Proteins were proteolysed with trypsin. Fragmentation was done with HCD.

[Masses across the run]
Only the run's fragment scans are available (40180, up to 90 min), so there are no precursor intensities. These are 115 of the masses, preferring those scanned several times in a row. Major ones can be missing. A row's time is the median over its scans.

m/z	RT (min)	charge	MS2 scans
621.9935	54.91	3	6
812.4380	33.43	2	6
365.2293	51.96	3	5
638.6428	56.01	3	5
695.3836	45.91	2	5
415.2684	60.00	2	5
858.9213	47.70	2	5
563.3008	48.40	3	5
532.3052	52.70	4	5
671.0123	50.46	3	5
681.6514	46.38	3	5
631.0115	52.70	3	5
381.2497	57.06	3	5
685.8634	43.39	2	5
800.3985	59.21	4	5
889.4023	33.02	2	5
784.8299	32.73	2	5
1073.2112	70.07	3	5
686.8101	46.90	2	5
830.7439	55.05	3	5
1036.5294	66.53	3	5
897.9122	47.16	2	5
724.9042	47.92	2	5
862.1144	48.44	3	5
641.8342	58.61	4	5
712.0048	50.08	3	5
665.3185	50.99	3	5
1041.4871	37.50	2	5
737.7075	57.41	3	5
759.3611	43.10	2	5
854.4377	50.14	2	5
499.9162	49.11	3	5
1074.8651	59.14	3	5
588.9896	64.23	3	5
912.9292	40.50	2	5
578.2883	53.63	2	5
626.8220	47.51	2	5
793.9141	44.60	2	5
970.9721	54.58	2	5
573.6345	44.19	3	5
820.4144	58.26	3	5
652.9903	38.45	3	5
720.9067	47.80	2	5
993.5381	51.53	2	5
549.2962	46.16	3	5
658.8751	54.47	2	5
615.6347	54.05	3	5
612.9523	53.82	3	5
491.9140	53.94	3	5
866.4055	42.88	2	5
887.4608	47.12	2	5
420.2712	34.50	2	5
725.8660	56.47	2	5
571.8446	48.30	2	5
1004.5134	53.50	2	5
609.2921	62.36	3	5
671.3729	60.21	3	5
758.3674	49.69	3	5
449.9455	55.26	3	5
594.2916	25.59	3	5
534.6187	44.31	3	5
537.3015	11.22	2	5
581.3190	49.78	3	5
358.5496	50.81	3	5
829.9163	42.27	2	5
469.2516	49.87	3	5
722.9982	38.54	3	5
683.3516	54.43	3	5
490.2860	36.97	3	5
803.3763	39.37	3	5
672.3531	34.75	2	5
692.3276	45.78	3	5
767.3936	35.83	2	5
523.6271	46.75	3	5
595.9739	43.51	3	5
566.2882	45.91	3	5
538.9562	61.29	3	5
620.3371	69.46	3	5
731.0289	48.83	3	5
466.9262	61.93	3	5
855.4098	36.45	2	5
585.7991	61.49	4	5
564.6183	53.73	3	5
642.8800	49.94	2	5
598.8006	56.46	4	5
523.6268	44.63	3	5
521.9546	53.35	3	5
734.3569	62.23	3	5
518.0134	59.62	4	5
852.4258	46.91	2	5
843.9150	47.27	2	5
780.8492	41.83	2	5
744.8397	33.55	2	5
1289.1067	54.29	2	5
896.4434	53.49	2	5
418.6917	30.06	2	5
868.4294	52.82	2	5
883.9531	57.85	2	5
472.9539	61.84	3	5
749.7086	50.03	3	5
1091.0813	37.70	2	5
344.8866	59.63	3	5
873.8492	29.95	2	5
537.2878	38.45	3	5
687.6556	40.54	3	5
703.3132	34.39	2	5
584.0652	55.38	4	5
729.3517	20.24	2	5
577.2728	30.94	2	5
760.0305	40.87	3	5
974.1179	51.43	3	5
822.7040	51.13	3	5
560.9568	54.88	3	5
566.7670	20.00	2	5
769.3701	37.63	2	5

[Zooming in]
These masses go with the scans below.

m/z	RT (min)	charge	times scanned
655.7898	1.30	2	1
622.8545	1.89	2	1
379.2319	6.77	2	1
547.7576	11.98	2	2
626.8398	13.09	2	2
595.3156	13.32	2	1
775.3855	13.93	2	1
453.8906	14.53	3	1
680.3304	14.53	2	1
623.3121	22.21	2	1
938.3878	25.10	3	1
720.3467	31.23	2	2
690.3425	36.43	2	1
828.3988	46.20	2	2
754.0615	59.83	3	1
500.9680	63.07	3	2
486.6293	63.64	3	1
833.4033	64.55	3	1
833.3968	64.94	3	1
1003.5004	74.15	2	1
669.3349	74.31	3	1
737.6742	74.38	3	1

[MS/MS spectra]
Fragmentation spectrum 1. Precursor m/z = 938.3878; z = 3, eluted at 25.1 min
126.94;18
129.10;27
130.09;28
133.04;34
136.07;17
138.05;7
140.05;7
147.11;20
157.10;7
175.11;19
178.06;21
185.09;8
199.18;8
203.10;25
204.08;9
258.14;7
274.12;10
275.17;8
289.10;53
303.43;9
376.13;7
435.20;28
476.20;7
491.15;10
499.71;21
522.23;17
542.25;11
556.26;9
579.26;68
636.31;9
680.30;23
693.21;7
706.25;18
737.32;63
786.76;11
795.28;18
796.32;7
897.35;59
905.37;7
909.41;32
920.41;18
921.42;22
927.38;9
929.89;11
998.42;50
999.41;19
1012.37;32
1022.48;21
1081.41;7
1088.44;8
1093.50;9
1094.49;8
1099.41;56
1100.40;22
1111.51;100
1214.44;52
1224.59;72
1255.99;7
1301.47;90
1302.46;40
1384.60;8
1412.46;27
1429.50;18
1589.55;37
Peak assignments:
147.11 y1 +K
275.17 y2 +Q
435.20 y3 +C[Carbamidomethyl]
522.23 y4 +S
579.26 y5 +G
680.30 y6 +T
737.32 y7 +G
897.35 y8 +C[Carbamidomethyl]
1012.37 y9 +D
1099.41 y10 +S
1214.44 y11 +D
1301.47 y12 +S
1429.50 y13 +Q
1589.55 y14 +C[Carbamidomethyl]
795.28 y14(2+)
203.10 b2 +TT
476.20 b5 +TGD
927.38 b8 +KYC[Carbamidomethyl]
998.42 b9 +A
499.71 b9(2+)
1111.51 b10 +L
556.26 b10(2+)
1224.59 b11 +I
1384.60 b12 +C[Carbamidomethyl]
129.10 y1-H2O
130.09 y1-NH3
258.14 y2-NH3
1081.41 y10-H2O
706.25 y13-H2O(2+)
786.76 y14-NH3(2+)
185.09 b2-H2O
1093.50 b10-H2O
1094.49 b10-NH3
175.11 a2
274.12 int(IC[Carbamidomethyl])
289.10 int(C[Carbamidomethyl]Q)
376.13 int(C[Carbamidomethyl]QS)
133.04 Imm-C(cam)
136.07 Imm-Y
ID: TTTGDKYC[Carbamidomethyl]ALIC[Carbamidomethyl]QSDSDC[Carbamidomethyl]GTGSC[Carbamidomethyl]QK
Match probability: 0.99

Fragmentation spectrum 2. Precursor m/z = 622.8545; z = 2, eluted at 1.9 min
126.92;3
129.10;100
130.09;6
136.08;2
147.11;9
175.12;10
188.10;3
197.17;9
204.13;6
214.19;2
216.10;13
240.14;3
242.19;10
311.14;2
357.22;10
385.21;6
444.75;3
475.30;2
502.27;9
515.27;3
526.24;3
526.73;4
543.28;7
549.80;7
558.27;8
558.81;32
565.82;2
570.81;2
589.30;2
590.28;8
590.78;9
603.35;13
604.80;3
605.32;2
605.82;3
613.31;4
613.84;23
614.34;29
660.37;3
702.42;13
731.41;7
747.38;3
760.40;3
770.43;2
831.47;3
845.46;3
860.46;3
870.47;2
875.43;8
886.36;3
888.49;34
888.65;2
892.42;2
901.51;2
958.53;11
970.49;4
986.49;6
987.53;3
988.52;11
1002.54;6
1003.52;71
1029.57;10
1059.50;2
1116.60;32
Peak assignments:
147.11 y1 +K
475.30 y4 +TAR
603.35 y5 +Q
702.42 y6 +V
831.47 y7 +E
888.49 y8 +G
444.75 y8(2+)
1003.52 y9 +D
502.27 y9(2+)
1116.60 y10 +I
558.81 y10(2+)
242.19 b2 +KI
357.22 b3 +D
543.28 b5 +GE
549.80 b10(2+)
129.10 y1-H2O
130.09 y1-NH3
870.47 y8-H2O
986.49 y9-NH3
214.19 a2
613.84 prec-H2O(2+)
614.34 prec-NH3(2+)
ID: KIDGEVQTARK
Match probability: 0.99
Likely also present: NTAGGIAAQKEGK, charge 2, m/z 622.83; its peaks: y2 204.13, b2 216.10, y7 731.41, y9 901.51, y10 958.53, y11 1029.57

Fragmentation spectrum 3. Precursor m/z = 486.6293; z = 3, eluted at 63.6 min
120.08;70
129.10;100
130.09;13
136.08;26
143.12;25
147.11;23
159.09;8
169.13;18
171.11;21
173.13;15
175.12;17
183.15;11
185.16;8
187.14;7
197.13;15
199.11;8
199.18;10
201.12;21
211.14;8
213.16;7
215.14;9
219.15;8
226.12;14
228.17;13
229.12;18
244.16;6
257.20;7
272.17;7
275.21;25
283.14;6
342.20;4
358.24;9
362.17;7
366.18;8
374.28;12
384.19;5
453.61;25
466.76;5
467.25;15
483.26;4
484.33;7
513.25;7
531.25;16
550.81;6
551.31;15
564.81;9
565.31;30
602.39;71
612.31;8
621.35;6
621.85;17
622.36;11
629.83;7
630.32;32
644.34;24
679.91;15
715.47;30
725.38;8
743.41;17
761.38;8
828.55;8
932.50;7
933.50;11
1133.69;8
Peak assignments:
147.11 y1 +K
275.21 y2 +K
374.28 y3 +V
602.39 y5 +DI
715.47 y6 +I
358.24 y6(2+)
828.55 y7 +L
1133.69 y10 +GTF
679.91 y12(2+) +PQ
453.61 y12(3+)
197.13 b2 +VP
483.26 b5 +QGT
630.32 b6 +F
743.41 b7 +L
129.10 y1-H2O
130.09 y1-NH3
257.20 y2-H2O
612.31 b6-H2O
169.13 a2
283.14 int(PQG)
342.20 int(LID)
531.25 int(PQGTF)
644.34 int(PQGTFL)
120.08 Imm-F
ID: VPQGTFLIDIVKK
Match probability: 0.99

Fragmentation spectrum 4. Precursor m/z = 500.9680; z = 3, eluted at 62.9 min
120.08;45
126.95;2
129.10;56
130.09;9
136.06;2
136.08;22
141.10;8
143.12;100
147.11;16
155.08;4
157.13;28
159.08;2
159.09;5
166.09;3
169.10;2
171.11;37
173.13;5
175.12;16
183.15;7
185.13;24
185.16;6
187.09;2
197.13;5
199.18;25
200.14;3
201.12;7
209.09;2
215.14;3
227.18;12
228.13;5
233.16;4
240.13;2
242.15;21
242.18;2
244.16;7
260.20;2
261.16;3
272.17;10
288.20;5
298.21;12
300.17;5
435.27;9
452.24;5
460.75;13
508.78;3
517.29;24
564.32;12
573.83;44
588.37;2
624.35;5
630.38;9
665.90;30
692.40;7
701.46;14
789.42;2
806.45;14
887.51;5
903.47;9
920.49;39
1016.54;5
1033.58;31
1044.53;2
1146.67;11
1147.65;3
Peak assignments:
175.12 y1 +R
288.20 y2 +L
435.27 y3 +F
564.32 y4 +E
806.45 y6 +NK
920.49 y7 +N
460.75 y7(2+)
1033.58 y8 +I
517.29 y8(2+)
1146.67 y9 +I
573.83 y9(2+)
630.38 y10(2+) +I
665.90 y11(2+) +A
171.11 b2 +GI
242.15 b3 +A
789.42 y6-NH3
903.47 y7-NH3
452.24 y7-NH3(2+)
1016.54 y8-NH3
508.78 y8-NH3(2+)
143.12 a2
157.13 int(IA-CO)
185.13 int(IA)
199.18 int(II-CO)
200.14 int(IN-CO)
227.18 int(II)
228.13 int(IN)
233.16 int(FL-CO)
261.16 int(FL)
298.21 int(IAI)
120.08 Imm-F
ID: GIAIIINNKEFLR
Match probability: 0.99

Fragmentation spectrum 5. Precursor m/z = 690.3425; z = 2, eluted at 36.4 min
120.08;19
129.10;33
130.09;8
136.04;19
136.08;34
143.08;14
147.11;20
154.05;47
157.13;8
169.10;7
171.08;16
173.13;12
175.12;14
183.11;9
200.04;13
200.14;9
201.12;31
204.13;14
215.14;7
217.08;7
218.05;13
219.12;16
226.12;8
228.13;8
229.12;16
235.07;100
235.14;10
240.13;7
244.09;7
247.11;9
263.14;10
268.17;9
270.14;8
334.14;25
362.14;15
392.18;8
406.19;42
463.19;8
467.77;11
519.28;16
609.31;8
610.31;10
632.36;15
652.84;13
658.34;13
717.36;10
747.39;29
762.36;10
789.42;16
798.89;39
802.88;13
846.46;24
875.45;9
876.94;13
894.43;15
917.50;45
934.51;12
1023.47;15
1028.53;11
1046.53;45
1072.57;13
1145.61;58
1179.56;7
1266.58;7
Peak assignments:
147.11 y1 +K
204.13 y2 +G
406.19 y4 +SD
519.28 y5 +I
632.36 y6 +L
747.39 y7 +D
846.46 y8 +V
917.50 y9 +A
1046.53 y10 +E
1145.61 y11 +V
235.07 b2 +SM[Oxidation]
334.14 b3 +V
463.19 b4 +E
129.10 y1-H2O
130.09 y1-NH3
1028.53 y10-H2O
171.08 b2-CH4SO
270.14 b3-CH4SO
658.34 prec-CH4SO(2+)
173.13 int(IS-CO)
183.11 int(IS-H2O)
201.12 int(IS)
219.12 int(M[Oxidation]V-CO)
229.12 int(VE)
247.11 int(M[Oxidation]V)
ID: SM[Oxidation]VEAVDLISDGK
Match probability: 0.99

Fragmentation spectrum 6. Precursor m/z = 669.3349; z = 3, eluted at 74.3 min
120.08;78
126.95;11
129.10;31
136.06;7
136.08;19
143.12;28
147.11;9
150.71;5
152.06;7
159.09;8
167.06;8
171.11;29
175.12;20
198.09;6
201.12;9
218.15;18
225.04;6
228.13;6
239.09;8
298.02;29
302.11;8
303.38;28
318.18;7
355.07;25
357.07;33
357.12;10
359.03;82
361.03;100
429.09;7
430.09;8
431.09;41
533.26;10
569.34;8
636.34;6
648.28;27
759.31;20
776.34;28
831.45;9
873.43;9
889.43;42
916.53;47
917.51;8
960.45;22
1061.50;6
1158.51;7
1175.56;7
Peak assignments:
147.11 y1 +K
218.15 y2 +A
533.26 y5 +DAE
648.28 y6 +D
776.34 y7 +Q
889.43 y8 +L
960.45 y9 +A
1061.50 y10 +T
1175.56 y11 +N
171.11 b2 +VA
318.18 b3 +F
831.45 b7
129.10 y1-H2O
201.12 y2-NH3
759.31 y7-NH3
1158.51 y11-NH3
143.12 a2
120.08 Imm-F
159.09 Imm-W
ID: VAFVDWINTALQDDAEAK
Match probability: 0.99

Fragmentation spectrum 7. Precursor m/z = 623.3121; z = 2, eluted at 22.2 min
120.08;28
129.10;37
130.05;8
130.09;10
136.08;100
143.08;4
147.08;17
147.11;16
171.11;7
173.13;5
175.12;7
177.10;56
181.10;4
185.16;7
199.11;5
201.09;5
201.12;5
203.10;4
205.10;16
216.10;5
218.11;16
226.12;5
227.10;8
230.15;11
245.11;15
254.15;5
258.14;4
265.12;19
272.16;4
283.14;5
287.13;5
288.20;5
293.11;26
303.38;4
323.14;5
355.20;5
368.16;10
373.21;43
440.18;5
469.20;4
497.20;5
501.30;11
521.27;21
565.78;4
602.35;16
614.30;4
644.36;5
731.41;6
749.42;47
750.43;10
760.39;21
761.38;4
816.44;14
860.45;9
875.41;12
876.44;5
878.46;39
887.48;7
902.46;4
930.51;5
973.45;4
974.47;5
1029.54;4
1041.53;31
Peak assignments:
147.11 y1 +K
373.21 y3 +PE
501.30 y4 +K
602.35 y5 +T
749.42 y6 +F
878.46 y7 +E
1041.53 y8 +Y
521.27 y8(2+)
205.10 b2 +GF
368.16 b3 +Y
497.20 b4 +E
129.10 y1-H2O
130.09 y1-NH3
258.14 y2-H2O
355.20 y3-H2O
731.41 y6-H2O
860.45 y7-H2O
177.10 a2
614.30 prec-H2O(2+)
199.11 int(PE-CO)
227.10 int(PE)
230.15 int(TK)
265.12 int(YE-CO)
293.11 int(YE)
120.08 Imm-F
136.08 Imm-Y
ID: GFYEFTKPEK
Match probability: 0.99

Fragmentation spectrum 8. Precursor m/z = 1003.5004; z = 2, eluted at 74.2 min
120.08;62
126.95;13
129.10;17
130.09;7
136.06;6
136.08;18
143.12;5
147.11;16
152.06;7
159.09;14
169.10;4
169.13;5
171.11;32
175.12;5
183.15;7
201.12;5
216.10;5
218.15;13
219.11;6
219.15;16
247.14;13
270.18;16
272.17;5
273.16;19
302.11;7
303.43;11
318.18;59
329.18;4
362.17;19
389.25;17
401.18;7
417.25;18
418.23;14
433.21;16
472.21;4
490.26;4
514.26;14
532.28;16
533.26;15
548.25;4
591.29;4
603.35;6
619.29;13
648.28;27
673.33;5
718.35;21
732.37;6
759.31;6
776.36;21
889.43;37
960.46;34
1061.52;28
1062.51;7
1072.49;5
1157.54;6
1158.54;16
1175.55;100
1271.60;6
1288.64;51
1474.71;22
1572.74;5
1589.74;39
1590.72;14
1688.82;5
The same neutral mass as scan 6, in a different charge state and at about the same time. Recurring here: that scan's y1, y2, y5, y6, y8, y9, y10 and y11.
Peak assignments:
147.11 y1 +K
218.15 y2 +A
418.23 y4 +AE
533.26 y5 +D
648.28 y6 +D
889.43 y8 +LQ
960.46 y9 +A
1061.52 y10 +T
1175.55 y11 +N
1288.64 y12 +I
1474.71 y13 +W
1589.74 y14 +D
1688.82 y15 +V
171.11 b2 +VA
318.18 b3 +F
417.25 b4 +V
532.28 b5 +D
718.35 b6 +W
129.10 y1-H2O
130.09 y1-NH3
201.12 y2-NH3
329.18 y3-H2O
759.31 y7-NH3
472.21 y9-NH3(2+)
1157.54 y11-H2O
1158.54 y11-NH3
1271.60 y12-NH3
514.26 b5-H2O
143.12 a2
389.25 a4
216.10 int(NT)
219.11 int(AF)
219.15 int(FV-CO)
247.14 int(FV)
302.11 int(DW)
362.17 int(FVD)
401.18 int(VDW)
433.21 int(AFVD)
548.25 int(FVDW)
120.08 Imm-F
159.09 Imm-W
ID: VAFVDWINTALQDDAEAK
Match probability: 0.99

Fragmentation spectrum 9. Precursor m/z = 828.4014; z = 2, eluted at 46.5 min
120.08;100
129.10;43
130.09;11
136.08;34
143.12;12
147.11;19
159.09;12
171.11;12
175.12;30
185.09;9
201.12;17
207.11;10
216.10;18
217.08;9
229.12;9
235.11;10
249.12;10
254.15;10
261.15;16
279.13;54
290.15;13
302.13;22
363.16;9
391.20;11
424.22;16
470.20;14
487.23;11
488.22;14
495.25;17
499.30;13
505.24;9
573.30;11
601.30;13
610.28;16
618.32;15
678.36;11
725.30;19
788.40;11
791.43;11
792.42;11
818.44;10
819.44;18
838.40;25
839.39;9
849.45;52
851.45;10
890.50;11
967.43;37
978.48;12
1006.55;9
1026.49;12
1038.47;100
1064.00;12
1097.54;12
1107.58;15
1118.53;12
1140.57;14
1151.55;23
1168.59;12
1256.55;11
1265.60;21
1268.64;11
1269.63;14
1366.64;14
Peak assignments: -
ID: unknown

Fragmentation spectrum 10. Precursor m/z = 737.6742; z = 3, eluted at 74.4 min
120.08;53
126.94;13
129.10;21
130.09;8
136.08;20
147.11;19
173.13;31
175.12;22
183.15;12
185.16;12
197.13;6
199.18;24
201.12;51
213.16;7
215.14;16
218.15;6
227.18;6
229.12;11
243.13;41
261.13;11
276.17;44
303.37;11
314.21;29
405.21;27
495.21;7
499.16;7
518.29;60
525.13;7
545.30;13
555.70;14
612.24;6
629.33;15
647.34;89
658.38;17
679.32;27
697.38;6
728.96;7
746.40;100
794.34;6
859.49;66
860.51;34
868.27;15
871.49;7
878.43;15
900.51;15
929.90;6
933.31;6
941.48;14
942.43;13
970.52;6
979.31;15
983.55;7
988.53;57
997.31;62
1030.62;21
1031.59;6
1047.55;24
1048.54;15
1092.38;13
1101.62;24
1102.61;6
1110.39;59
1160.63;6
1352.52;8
Peak assignments:
175.12 y1 +R
276.17 y2 +T
405.21 y3 +E
518.29 y4 +L
647.34 y5 +E
746.40 y6 +V
859.49 y7 +L
988.53 y8 +E
1101.62 y9 +L
868.27 b7
997.31 b8 +E
1110.39 b9 +L
1352.52 b11 +LE
629.33 y5-H2O
970.52 y8-H2O
979.31 b8-H2O
1092.38 b9-H2O
185.16 int(LV-CO)
199.18 int(LL-CO)
201.12 int(VE-CO)
213.16 int(LV)
215.14 int(EL-CO)
227.18 int(LL)
229.12 int(VE)
243.13 int(EL)
525.13 int(DM[Oxidation]M[Oxidation]D)
ID: VDM[Oxidation]M[Oxidation]DDEELLELVELETR
Match probability: 0.99

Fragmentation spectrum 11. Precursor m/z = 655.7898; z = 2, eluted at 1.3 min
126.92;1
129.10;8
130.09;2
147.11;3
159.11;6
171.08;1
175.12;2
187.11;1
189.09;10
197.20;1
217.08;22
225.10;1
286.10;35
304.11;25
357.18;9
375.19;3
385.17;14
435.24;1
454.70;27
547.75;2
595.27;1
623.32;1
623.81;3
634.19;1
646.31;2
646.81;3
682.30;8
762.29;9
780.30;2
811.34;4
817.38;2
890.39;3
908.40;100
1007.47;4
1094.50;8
Peak assignments:
147.11 y1 +K
435.24 y3 +C[Carbamidomethyl]K
595.27 y4 +C[Carbamidomethyl]
682.30 y5 +S
811.34 y6 +E
908.40 y7 +P
454.70 y7(2+)
1007.47 y8 +V
1094.50 y9 +S
547.75 y9(2+)
217.08 b2 +SE
304.11 b3 +S
129.10 y1-H2O
130.09 y1-NH3
890.39 y7-H2O
286.10 b3-H2O
385.17 b4-H2O
189.09 a2
159.11 int(SV-CO)
187.11 int(SV)
634.19 int(PESC[Carbamidomethyl]C[Carbamidomethyl])
762.29 int(PESC[Carbamidomethyl]C[Carbamidomethyl]K)
ID: SESVPESC[Carbamidomethyl]C[Carbamidomethyl]KK
Match probability: 0.99

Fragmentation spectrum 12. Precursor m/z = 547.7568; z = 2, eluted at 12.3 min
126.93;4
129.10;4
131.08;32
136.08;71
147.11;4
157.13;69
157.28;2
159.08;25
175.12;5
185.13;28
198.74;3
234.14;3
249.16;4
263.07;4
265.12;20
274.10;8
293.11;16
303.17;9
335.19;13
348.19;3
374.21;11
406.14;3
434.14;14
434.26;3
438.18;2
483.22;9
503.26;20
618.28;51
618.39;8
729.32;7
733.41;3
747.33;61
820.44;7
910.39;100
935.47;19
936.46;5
Peak assignments:
175.12 y1 +R
374.21 y3 +AQ
503.26 y4 +E
618.28 y5 +D
747.33 y6 +E
910.39 y7 +Y
185.13 b2 +AL
348.19 b3 +Y
729.32 y6-H2O
157.13 a2
265.12 int(YE-CO)
293.11 int(YE)
136.08 Imm-Y
ID: ALYEDEAQR
Match probability: 0.90

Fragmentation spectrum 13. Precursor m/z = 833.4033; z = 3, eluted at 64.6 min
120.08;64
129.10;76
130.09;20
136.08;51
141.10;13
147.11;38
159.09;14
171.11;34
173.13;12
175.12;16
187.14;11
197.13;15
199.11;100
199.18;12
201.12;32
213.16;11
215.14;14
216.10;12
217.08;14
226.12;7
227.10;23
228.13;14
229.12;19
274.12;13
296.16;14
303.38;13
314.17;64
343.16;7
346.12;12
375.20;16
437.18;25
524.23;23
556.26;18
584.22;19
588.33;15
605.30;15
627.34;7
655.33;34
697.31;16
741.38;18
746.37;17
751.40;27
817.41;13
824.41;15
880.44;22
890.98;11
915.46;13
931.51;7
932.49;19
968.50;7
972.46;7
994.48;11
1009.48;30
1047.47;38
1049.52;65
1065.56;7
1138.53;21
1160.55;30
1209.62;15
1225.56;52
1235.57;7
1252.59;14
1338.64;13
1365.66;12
Peak assignments:
147.11 y1 +K
588.33 y5
751.40 y6 +Y
880.44 y7 +E
1009.48 y8 +E
1138.53 y9 +E
1225.56 y10 +S
1338.64 y11 +L
375.20 b3 +M[Oxidation]KV
746.37 b6 +EEL
817.41 b7 +A
1047.47 b9 +DD
524.23 b9(2+)
1160.55 b10 +L
129.10 y1-H2O
130.09 y1-NH3
296.16 int(ELA-H2O)
314.17 int(ELA)
343.16 int(NDL)
346.12 int(SEE)
136.08 Imm-Y
ID: M[Oxidation]KVEELADDLLSEEEYNDLVK
Match probability: 0.99

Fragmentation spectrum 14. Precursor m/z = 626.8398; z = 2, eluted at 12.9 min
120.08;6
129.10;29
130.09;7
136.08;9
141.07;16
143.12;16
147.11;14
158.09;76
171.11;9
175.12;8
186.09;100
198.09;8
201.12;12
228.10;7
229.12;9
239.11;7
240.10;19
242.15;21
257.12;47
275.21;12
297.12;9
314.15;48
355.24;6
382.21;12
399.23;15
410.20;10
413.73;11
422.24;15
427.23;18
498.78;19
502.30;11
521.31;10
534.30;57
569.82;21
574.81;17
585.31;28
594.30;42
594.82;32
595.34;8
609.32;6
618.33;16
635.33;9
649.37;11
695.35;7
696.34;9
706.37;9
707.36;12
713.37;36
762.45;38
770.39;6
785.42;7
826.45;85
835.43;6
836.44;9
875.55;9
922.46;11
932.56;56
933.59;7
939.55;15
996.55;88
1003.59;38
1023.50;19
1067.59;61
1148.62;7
Peak assignments:
147.11 y1 +K
275.21 y2 +K
422.24 y3 +M[Oxidation]
585.31 y4 +Y
713.37 y5 +Q
826.45 y6 +I
413.73 y6(2+)
996.55 y8 +GI
498.78 y8(2+)
1067.59 y9 +A
534.30 y9(2+)
569.82 y10(2+) +A
186.09 b2 +NA
257.12 b3 +A
314.15 b4 +G
427.23 b5 +I
129.10 y1-H2O
130.09 y1-NH3
521.31 y4-CH4SO
649.37 y5-CH4SO
696.34 y5-NH3
762.45 y6-CH4SO
932.56 y8-CH4SO
1003.59 y9-CH4SO
502.30 y9-CH4SO(2+)
239.11 b3-H2O
240.10 b3-NH3
297.12 b4-NH3
410.20 b5-NH3
158.09 a2
399.23 a5
618.33 prec-NH3(2+)
143.12 int(GI-CO)
171.11 int(GI)
242.15 int(IQ)
355.24 int(IIQ)
136.08 Imm-Y
ID: NAAGIIQYM[Oxidation]KK
Match probability: 0.99

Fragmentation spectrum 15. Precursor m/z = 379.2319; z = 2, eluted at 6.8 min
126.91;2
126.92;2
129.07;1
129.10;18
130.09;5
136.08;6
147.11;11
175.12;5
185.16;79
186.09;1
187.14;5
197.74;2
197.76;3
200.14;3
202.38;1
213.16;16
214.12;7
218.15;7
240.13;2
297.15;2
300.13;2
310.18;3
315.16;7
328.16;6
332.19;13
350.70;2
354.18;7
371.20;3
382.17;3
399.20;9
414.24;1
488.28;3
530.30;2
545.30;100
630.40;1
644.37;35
Peak assignments:
147.11 y1 +K
218.15 y2 +A
332.19 y3 +N
488.28 y5 +GV
545.30 y6 +G
644.37 y7 +V
213.16 b2 +IV
129.10 y1-H2O
130.09 y1-NH3
200.14 y2-H2O
315.16 y3-NH3
414.24 y4-NH3
185.16 a2
186.09 int(NA)
214.12 int(VN)
328.16 int(GGVN)
ID: IVGGVNAK
Match probability: 0.99

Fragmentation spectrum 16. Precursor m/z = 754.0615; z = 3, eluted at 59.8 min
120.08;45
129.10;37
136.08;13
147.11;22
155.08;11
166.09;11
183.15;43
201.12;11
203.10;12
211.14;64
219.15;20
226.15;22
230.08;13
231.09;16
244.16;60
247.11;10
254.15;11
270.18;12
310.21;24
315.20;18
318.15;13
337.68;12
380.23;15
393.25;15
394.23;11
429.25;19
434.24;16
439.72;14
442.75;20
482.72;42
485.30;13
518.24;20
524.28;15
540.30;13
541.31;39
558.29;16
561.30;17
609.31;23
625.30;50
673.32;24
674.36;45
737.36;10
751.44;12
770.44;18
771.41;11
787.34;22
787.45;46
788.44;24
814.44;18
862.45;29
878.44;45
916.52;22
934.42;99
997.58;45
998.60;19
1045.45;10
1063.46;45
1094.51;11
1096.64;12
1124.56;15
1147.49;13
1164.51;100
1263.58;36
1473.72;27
Peak assignments:
147.11 y1 +K
244.16 y2 +P
315.20 y3 +A
429.25 y4 +N
558.29 y5 +E
673.32 y6 +D
934.42 y8 +FN
1063.46 y9 +E
1164.51 y10 +T
1263.58 y11 +V
1473.72 y13 +PL
737.36 y13(2+)
674.36 b6
337.68 b6(2+)
787.45 b7 +L
394.23 b7(2+)
442.75 b8(2+) +P
997.58 b9 +L
1096.64 b10 +V
129.10 y1-H2O
226.15 y2-H2O
1045.45 y9-H2O
1147.49 y10-NH3
434.24 b8-NH3(2+)
219.15 a2
183.15 int(LP-CO)
201.12 int(VT)
211.14 int(LP)
310.21 int(PLV)
120.08 Imm-F
ID: FVKGNQLPLVTEFNDENAPK
Match probability: 0.99

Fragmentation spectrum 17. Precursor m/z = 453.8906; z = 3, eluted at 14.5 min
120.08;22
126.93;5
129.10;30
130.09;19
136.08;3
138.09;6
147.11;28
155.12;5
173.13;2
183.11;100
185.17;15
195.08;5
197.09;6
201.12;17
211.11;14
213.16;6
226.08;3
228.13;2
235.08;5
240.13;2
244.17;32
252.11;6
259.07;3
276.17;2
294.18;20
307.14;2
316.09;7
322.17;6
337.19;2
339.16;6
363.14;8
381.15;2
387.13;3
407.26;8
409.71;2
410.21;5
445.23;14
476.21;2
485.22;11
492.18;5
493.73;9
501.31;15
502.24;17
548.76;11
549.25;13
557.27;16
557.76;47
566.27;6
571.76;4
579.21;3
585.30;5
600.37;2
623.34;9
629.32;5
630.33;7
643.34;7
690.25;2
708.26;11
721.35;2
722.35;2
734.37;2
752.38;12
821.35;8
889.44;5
Peak assignments:
147.11 y1 +K
294.18 y2 +F
407.26 y3 +L
623.34 y5 +SE
752.38 y6 +E
889.44 y7 +H
445.23 y7(2+)
502.24 y8(2+) +N
566.27 y9(2+) +Q
129.10 y1-H2O
130.09 y1-NH3
276.17 y2-H2O
734.37 y6-H2O
493.73 y8-NH3(2+)
557.27 y9-H2O(2+)
557.76 y9-NH3(2+)
211.11 b2-H2O
339.16 b3-H2O
201.12 a2
228.13 int(VQ)
252.11 int(NH)
363.14 int(NHE-H2O)
381.15 int(NHE)
120.08 Imm-F
ID: EVQNHESELFK
Match probability: 0.99

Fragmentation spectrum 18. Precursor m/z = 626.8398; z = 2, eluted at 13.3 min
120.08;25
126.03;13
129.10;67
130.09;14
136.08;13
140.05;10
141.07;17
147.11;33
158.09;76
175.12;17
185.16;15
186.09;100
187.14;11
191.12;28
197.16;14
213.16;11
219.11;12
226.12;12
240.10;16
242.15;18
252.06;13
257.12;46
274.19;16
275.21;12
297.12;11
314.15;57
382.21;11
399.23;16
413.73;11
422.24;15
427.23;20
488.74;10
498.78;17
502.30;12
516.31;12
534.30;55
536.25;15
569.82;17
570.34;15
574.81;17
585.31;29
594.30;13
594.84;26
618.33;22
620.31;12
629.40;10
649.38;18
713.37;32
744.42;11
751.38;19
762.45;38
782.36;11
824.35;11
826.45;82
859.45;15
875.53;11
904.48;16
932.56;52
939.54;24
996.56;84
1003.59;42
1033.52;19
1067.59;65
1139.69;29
Same precursor as scan 14 and at about the same time. The peaks in common include scan 14's y5, y6, y6(2+), y8, y8(2+), y9, y9(2+) and y10(2+).
Peak assignments:
147.11 y1 +K
275.21 y2 +K
422.24 y3 +M[Oxidation]
585.31 y4 +Y
713.37 y5 +Q
826.45 y6 +I
413.73 y6(2+)
939.54 y7 +I
996.56 y8 +G
498.78 y8(2+)
1067.59 y9 +A
534.30 y9(2+)
569.82 y10(2+) +A
186.09 b2 +NA
257.12 b3 +A
314.15 b4 +G
427.23 b5 +I
129.10 y1-H2O
130.09 y1-NH3
762.45 y6-CH4SO
875.53 y7-CH4SO
932.56 y8-CH4SO
1003.59 y9-CH4SO
502.30 y9-CH4SO(2+)
240.10 b3-NH3
297.12 b4-NH3
158.09 a2
399.23 a5
594.84 prec-CH4SO(2+)
618.33 prec-NH3(2+)
242.15 int(IQ)
136.08 Imm-Y
ID: NAAGIIQYM[Oxidation]KK
Match probability: 0.99

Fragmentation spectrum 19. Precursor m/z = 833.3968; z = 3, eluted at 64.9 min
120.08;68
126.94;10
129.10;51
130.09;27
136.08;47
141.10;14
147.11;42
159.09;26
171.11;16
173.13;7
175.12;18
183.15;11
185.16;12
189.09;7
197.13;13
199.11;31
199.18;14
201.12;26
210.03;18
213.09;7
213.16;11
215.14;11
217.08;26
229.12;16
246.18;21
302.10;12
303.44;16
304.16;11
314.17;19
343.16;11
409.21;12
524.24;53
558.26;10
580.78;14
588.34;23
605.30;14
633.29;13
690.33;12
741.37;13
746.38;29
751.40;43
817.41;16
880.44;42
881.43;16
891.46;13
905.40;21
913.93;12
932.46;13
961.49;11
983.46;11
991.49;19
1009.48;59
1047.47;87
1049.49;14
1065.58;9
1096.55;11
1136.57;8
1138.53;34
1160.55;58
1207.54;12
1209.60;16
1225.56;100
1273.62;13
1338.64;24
Same precursor as scan 13 and at about the same time. Shared peaks include scan 13's y1, y5, y6, y7, y8, y9, y10 and y11.
Peak assignments:
147.11 y1 +K
246.18 y2 +V
588.34 y5 +NDL
751.40 y6 +Y
880.44 y7 +E
1009.48 y8 +E
1138.53 y9 +E
1225.56 y10 +S
1338.64 y11 +L
633.29 b5
746.38 b6 +L
817.41 b7 +A
409.21 b7(2+)
1047.47 b9 +DD
524.24 b9(2+)
1160.55 b10 +L
580.78 b10(2+)
129.10 y1-H2O
130.09 y1-NH3
1207.54 y10-H2O
983.46 b9-CH4SO
1096.55 b10-CH4SO
605.30 a5
173.13 int(LS-CO)
185.16 int(LV-CO)
189.09 int(SE-CO)
201.12 int(LS)
213.16 int(LV)
217.08 int(SE)
229.12 int(VE)
302.10 int(ADD)
314.17 int(ELA)
343.16 int(NDL)
136.08 Imm-Y
ID: M[Oxidation]KVEELADDLLSEEEYNDLVK
Match probability: 0.99

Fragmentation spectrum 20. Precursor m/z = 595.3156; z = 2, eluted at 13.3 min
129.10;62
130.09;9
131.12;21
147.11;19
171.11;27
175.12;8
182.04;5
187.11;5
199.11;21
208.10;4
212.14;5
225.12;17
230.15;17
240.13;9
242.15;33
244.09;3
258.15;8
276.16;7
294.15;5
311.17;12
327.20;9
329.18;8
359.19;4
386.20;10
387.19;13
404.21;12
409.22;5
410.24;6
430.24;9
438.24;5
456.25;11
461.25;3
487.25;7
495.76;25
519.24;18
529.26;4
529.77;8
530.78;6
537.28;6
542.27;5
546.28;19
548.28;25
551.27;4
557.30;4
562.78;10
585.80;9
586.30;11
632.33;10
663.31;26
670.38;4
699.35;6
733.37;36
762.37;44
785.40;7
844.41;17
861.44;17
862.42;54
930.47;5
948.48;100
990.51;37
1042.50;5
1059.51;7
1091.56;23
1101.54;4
Peak assignments:
175.12 y1 +R
461.25 y4 +SAQ
548.28 y5 +S
663.31 y6 +D
762.37 y7 +V
861.44 y8 +V
948.48 y9 +S
242.15 b2 +LQ
329.18 b3 +S
930.47 y9-H2O
1059.51 y10-NH3
529.77 y10-H2O(2+)
225.12 b2-NH3
311.17 b3-H2O
410.24 b4-H2O
586.30 prec-H2O(2+)
ID: LQSVVDSSAQR
Match probability: 0.90

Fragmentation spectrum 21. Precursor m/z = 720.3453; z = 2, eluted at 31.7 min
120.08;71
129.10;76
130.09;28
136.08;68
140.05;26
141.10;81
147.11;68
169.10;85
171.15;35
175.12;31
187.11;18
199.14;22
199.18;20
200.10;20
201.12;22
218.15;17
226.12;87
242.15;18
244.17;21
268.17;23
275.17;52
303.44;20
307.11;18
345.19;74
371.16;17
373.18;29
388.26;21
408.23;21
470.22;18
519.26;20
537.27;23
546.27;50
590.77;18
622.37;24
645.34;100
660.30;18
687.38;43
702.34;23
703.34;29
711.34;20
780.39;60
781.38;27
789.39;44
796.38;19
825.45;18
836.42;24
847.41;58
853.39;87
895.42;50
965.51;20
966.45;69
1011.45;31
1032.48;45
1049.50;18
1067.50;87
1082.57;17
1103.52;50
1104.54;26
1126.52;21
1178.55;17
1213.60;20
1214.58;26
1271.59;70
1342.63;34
Peak assignments:
147.11 y1 +K
408.23 y3 +NF
537.27 y4 +E
780.39 y7 +GSV
895.42 y8 +D
966.45 y9 +A
1067.50 y10 +T
1214.58 y11 +F
1271.59 y12 +G
1342.63 y13 +A
169.10 b2 +PA
226.12 b3 +G
373.18 b4 +F
660.30 b7 +TAD
1032.48 b11
129.10 y1-H2O
130.09 y1-NH3
519.26 y4-H2O
1049.50 y10-H2O
141.10 a2
345.19 a4
711.34 prec-H2O(2+)
187.11 int(SV)
120.08 Imm-F
ID: PAGFTADGSVENFK
Match probability: 0.99

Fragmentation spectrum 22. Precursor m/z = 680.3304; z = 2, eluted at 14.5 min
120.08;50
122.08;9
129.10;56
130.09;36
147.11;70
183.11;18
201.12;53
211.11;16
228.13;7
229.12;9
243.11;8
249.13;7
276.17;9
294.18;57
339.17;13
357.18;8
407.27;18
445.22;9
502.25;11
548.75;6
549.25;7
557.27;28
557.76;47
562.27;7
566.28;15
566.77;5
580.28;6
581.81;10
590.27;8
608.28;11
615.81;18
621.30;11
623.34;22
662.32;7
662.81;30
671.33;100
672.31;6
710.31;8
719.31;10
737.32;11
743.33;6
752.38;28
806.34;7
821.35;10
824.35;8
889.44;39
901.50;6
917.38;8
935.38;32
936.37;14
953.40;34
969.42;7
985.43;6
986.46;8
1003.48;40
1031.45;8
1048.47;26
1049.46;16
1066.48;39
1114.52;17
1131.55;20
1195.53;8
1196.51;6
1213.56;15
Same neutral mass as scan 17, at another charge and at about the same time. The peaks in common include scan 17's y2, y3, y5, y6, y7, y7(2+), y8(2+) and y9(2+).
Peak assignments:
147.11 y1 +K
294.18 y2 +F
407.27 y3 +L
623.34 y5 +SE
752.38 y6 +E
889.44 y7 +H
445.22 y7(2+)
1003.48 y8 +N
502.25 y8(2+)
1131.55 y9 +Q
566.28 y9(2+)
615.81 y10(2+) +V
229.12 b2 +EV
357.18 b3 +Q
608.28 b5 +NH
737.32 b6 +E
824.35 b7 +S
953.40 b8 +E
1066.48 b9 +L
1213.56 b10 +F
129.10 y1-H2O
130.09 y1-NH3
276.17 y2-H2O
986.46 y8-NH3
1114.52 y9-NH3
557.27 y9-H2O(2+)
557.76 y9-NH3(2+)
211.11 b2-H2O
339.17 b3-H2O
590.27 b5-H2O
719.31 b6-H2O
806.34 b7-H2O
935.38 b8-H2O
936.37 b8-NH3
1048.47 b9-H2O
1049.46 b9-NH3
1195.53 b10-H2O
1196.51 b10-NH3
201.12 a2
580.28 a5
671.33 prec-H2O(2+)
228.13 int(VQ)
243.11 int(QN)
120.08 Imm-F
ID: EVQNHESELFK
Match probability: 0.99

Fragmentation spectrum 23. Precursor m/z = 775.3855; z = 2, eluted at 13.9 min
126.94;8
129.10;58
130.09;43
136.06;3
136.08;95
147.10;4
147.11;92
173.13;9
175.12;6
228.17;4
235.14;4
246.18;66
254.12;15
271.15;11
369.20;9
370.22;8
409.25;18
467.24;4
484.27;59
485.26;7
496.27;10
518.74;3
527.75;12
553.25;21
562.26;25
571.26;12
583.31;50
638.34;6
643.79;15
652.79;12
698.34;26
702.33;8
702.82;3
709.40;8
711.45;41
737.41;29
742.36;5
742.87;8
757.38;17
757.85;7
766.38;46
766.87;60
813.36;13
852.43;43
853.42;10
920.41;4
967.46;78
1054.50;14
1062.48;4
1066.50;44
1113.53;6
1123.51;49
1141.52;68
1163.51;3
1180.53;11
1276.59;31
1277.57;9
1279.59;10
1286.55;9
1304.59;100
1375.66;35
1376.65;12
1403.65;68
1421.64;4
Peak assignments:
147.11 y1 +K
246.18 y2 +V
409.25 y3 +Y
496.27 y4 +S
583.31 y5 +S
698.34 y6 +D
813.36 y7 +D
1066.50 y10 +PGV
1180.53 y11 +N
1279.59 y12 +V
271.15 b2 +NR
370.22 b3 +V
484.27 b4 +N
638.34 b6 +PG
737.41 b7 +V
369.20 b7(2+)
852.43 b8 +D
967.46 b9 +D
1054.50 b10 +S
527.75 b10(2+)
1141.52 b11 +S
571.26 b11(2+)
1304.59 b12 +Y
652.79 b12(2+)
1403.65 b13 +V
702.33 b13(2+)
129.10 y1-H2O
130.09 y1-NH3
228.17 y2-H2O
1163.51 y11-NH3
254.12 b2-NH3
467.24 b4-NH3
518.74 b10-H2O(2+)
1123.51 b11-H2O
562.26 b11-H2O(2+)
643.79 b12-H2O(2+)
1113.53 a11
1276.59 a12
1375.66 a13
766.38 prec-H2O(2+)
766.87 prec-NH3(2+)
136.08 Imm-Y
ID: NRVNPGVDDSSYVK
Match probability: 0.99

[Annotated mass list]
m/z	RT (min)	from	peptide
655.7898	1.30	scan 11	SESVPESC[Carbamidomethyl]C[Carbamidomethyl]KK
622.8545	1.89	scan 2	KIDGEVQTARK
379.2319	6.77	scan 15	IVGGVNAK
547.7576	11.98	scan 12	ALYEDEAQR
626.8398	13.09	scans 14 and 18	NAAGIIQYM[Oxidation]KK
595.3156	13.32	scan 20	LQSVVDSSAQR
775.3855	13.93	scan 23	NRVNPGVDDSSYVK
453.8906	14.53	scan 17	EVQNHESELFK
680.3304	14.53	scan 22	EVQNHESELFK
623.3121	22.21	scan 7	GFYEFTKPEK
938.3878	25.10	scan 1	TTTGDKYC[Carbamidomethyl]ALIC[Carbamidomethyl]QSDSDC[Carbamidomethyl]GTGSC[Carbamidomethyl]QK
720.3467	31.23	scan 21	PAGFTADGSVENFK
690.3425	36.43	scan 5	SM[Oxidation]VEAVDLISDGK
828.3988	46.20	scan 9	unknown
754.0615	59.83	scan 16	FVKGNQLPLVTEFNDENAPK
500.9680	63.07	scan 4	GIAIIINNKEFLR
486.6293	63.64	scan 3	VPQGTFLIDIVKK
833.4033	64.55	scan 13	M[Oxidation]KVEELADDLLSEEEYNDLVK
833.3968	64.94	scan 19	M[Oxidation]KVEELADDLLSEEEYNDLVK
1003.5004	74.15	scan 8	VAFVDWINTALQDDAEAK
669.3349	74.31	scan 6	VAFVDWINTALQDDAEAK
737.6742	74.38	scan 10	VDM[Oxidation]M[Oxidation]DDEELLELVELETR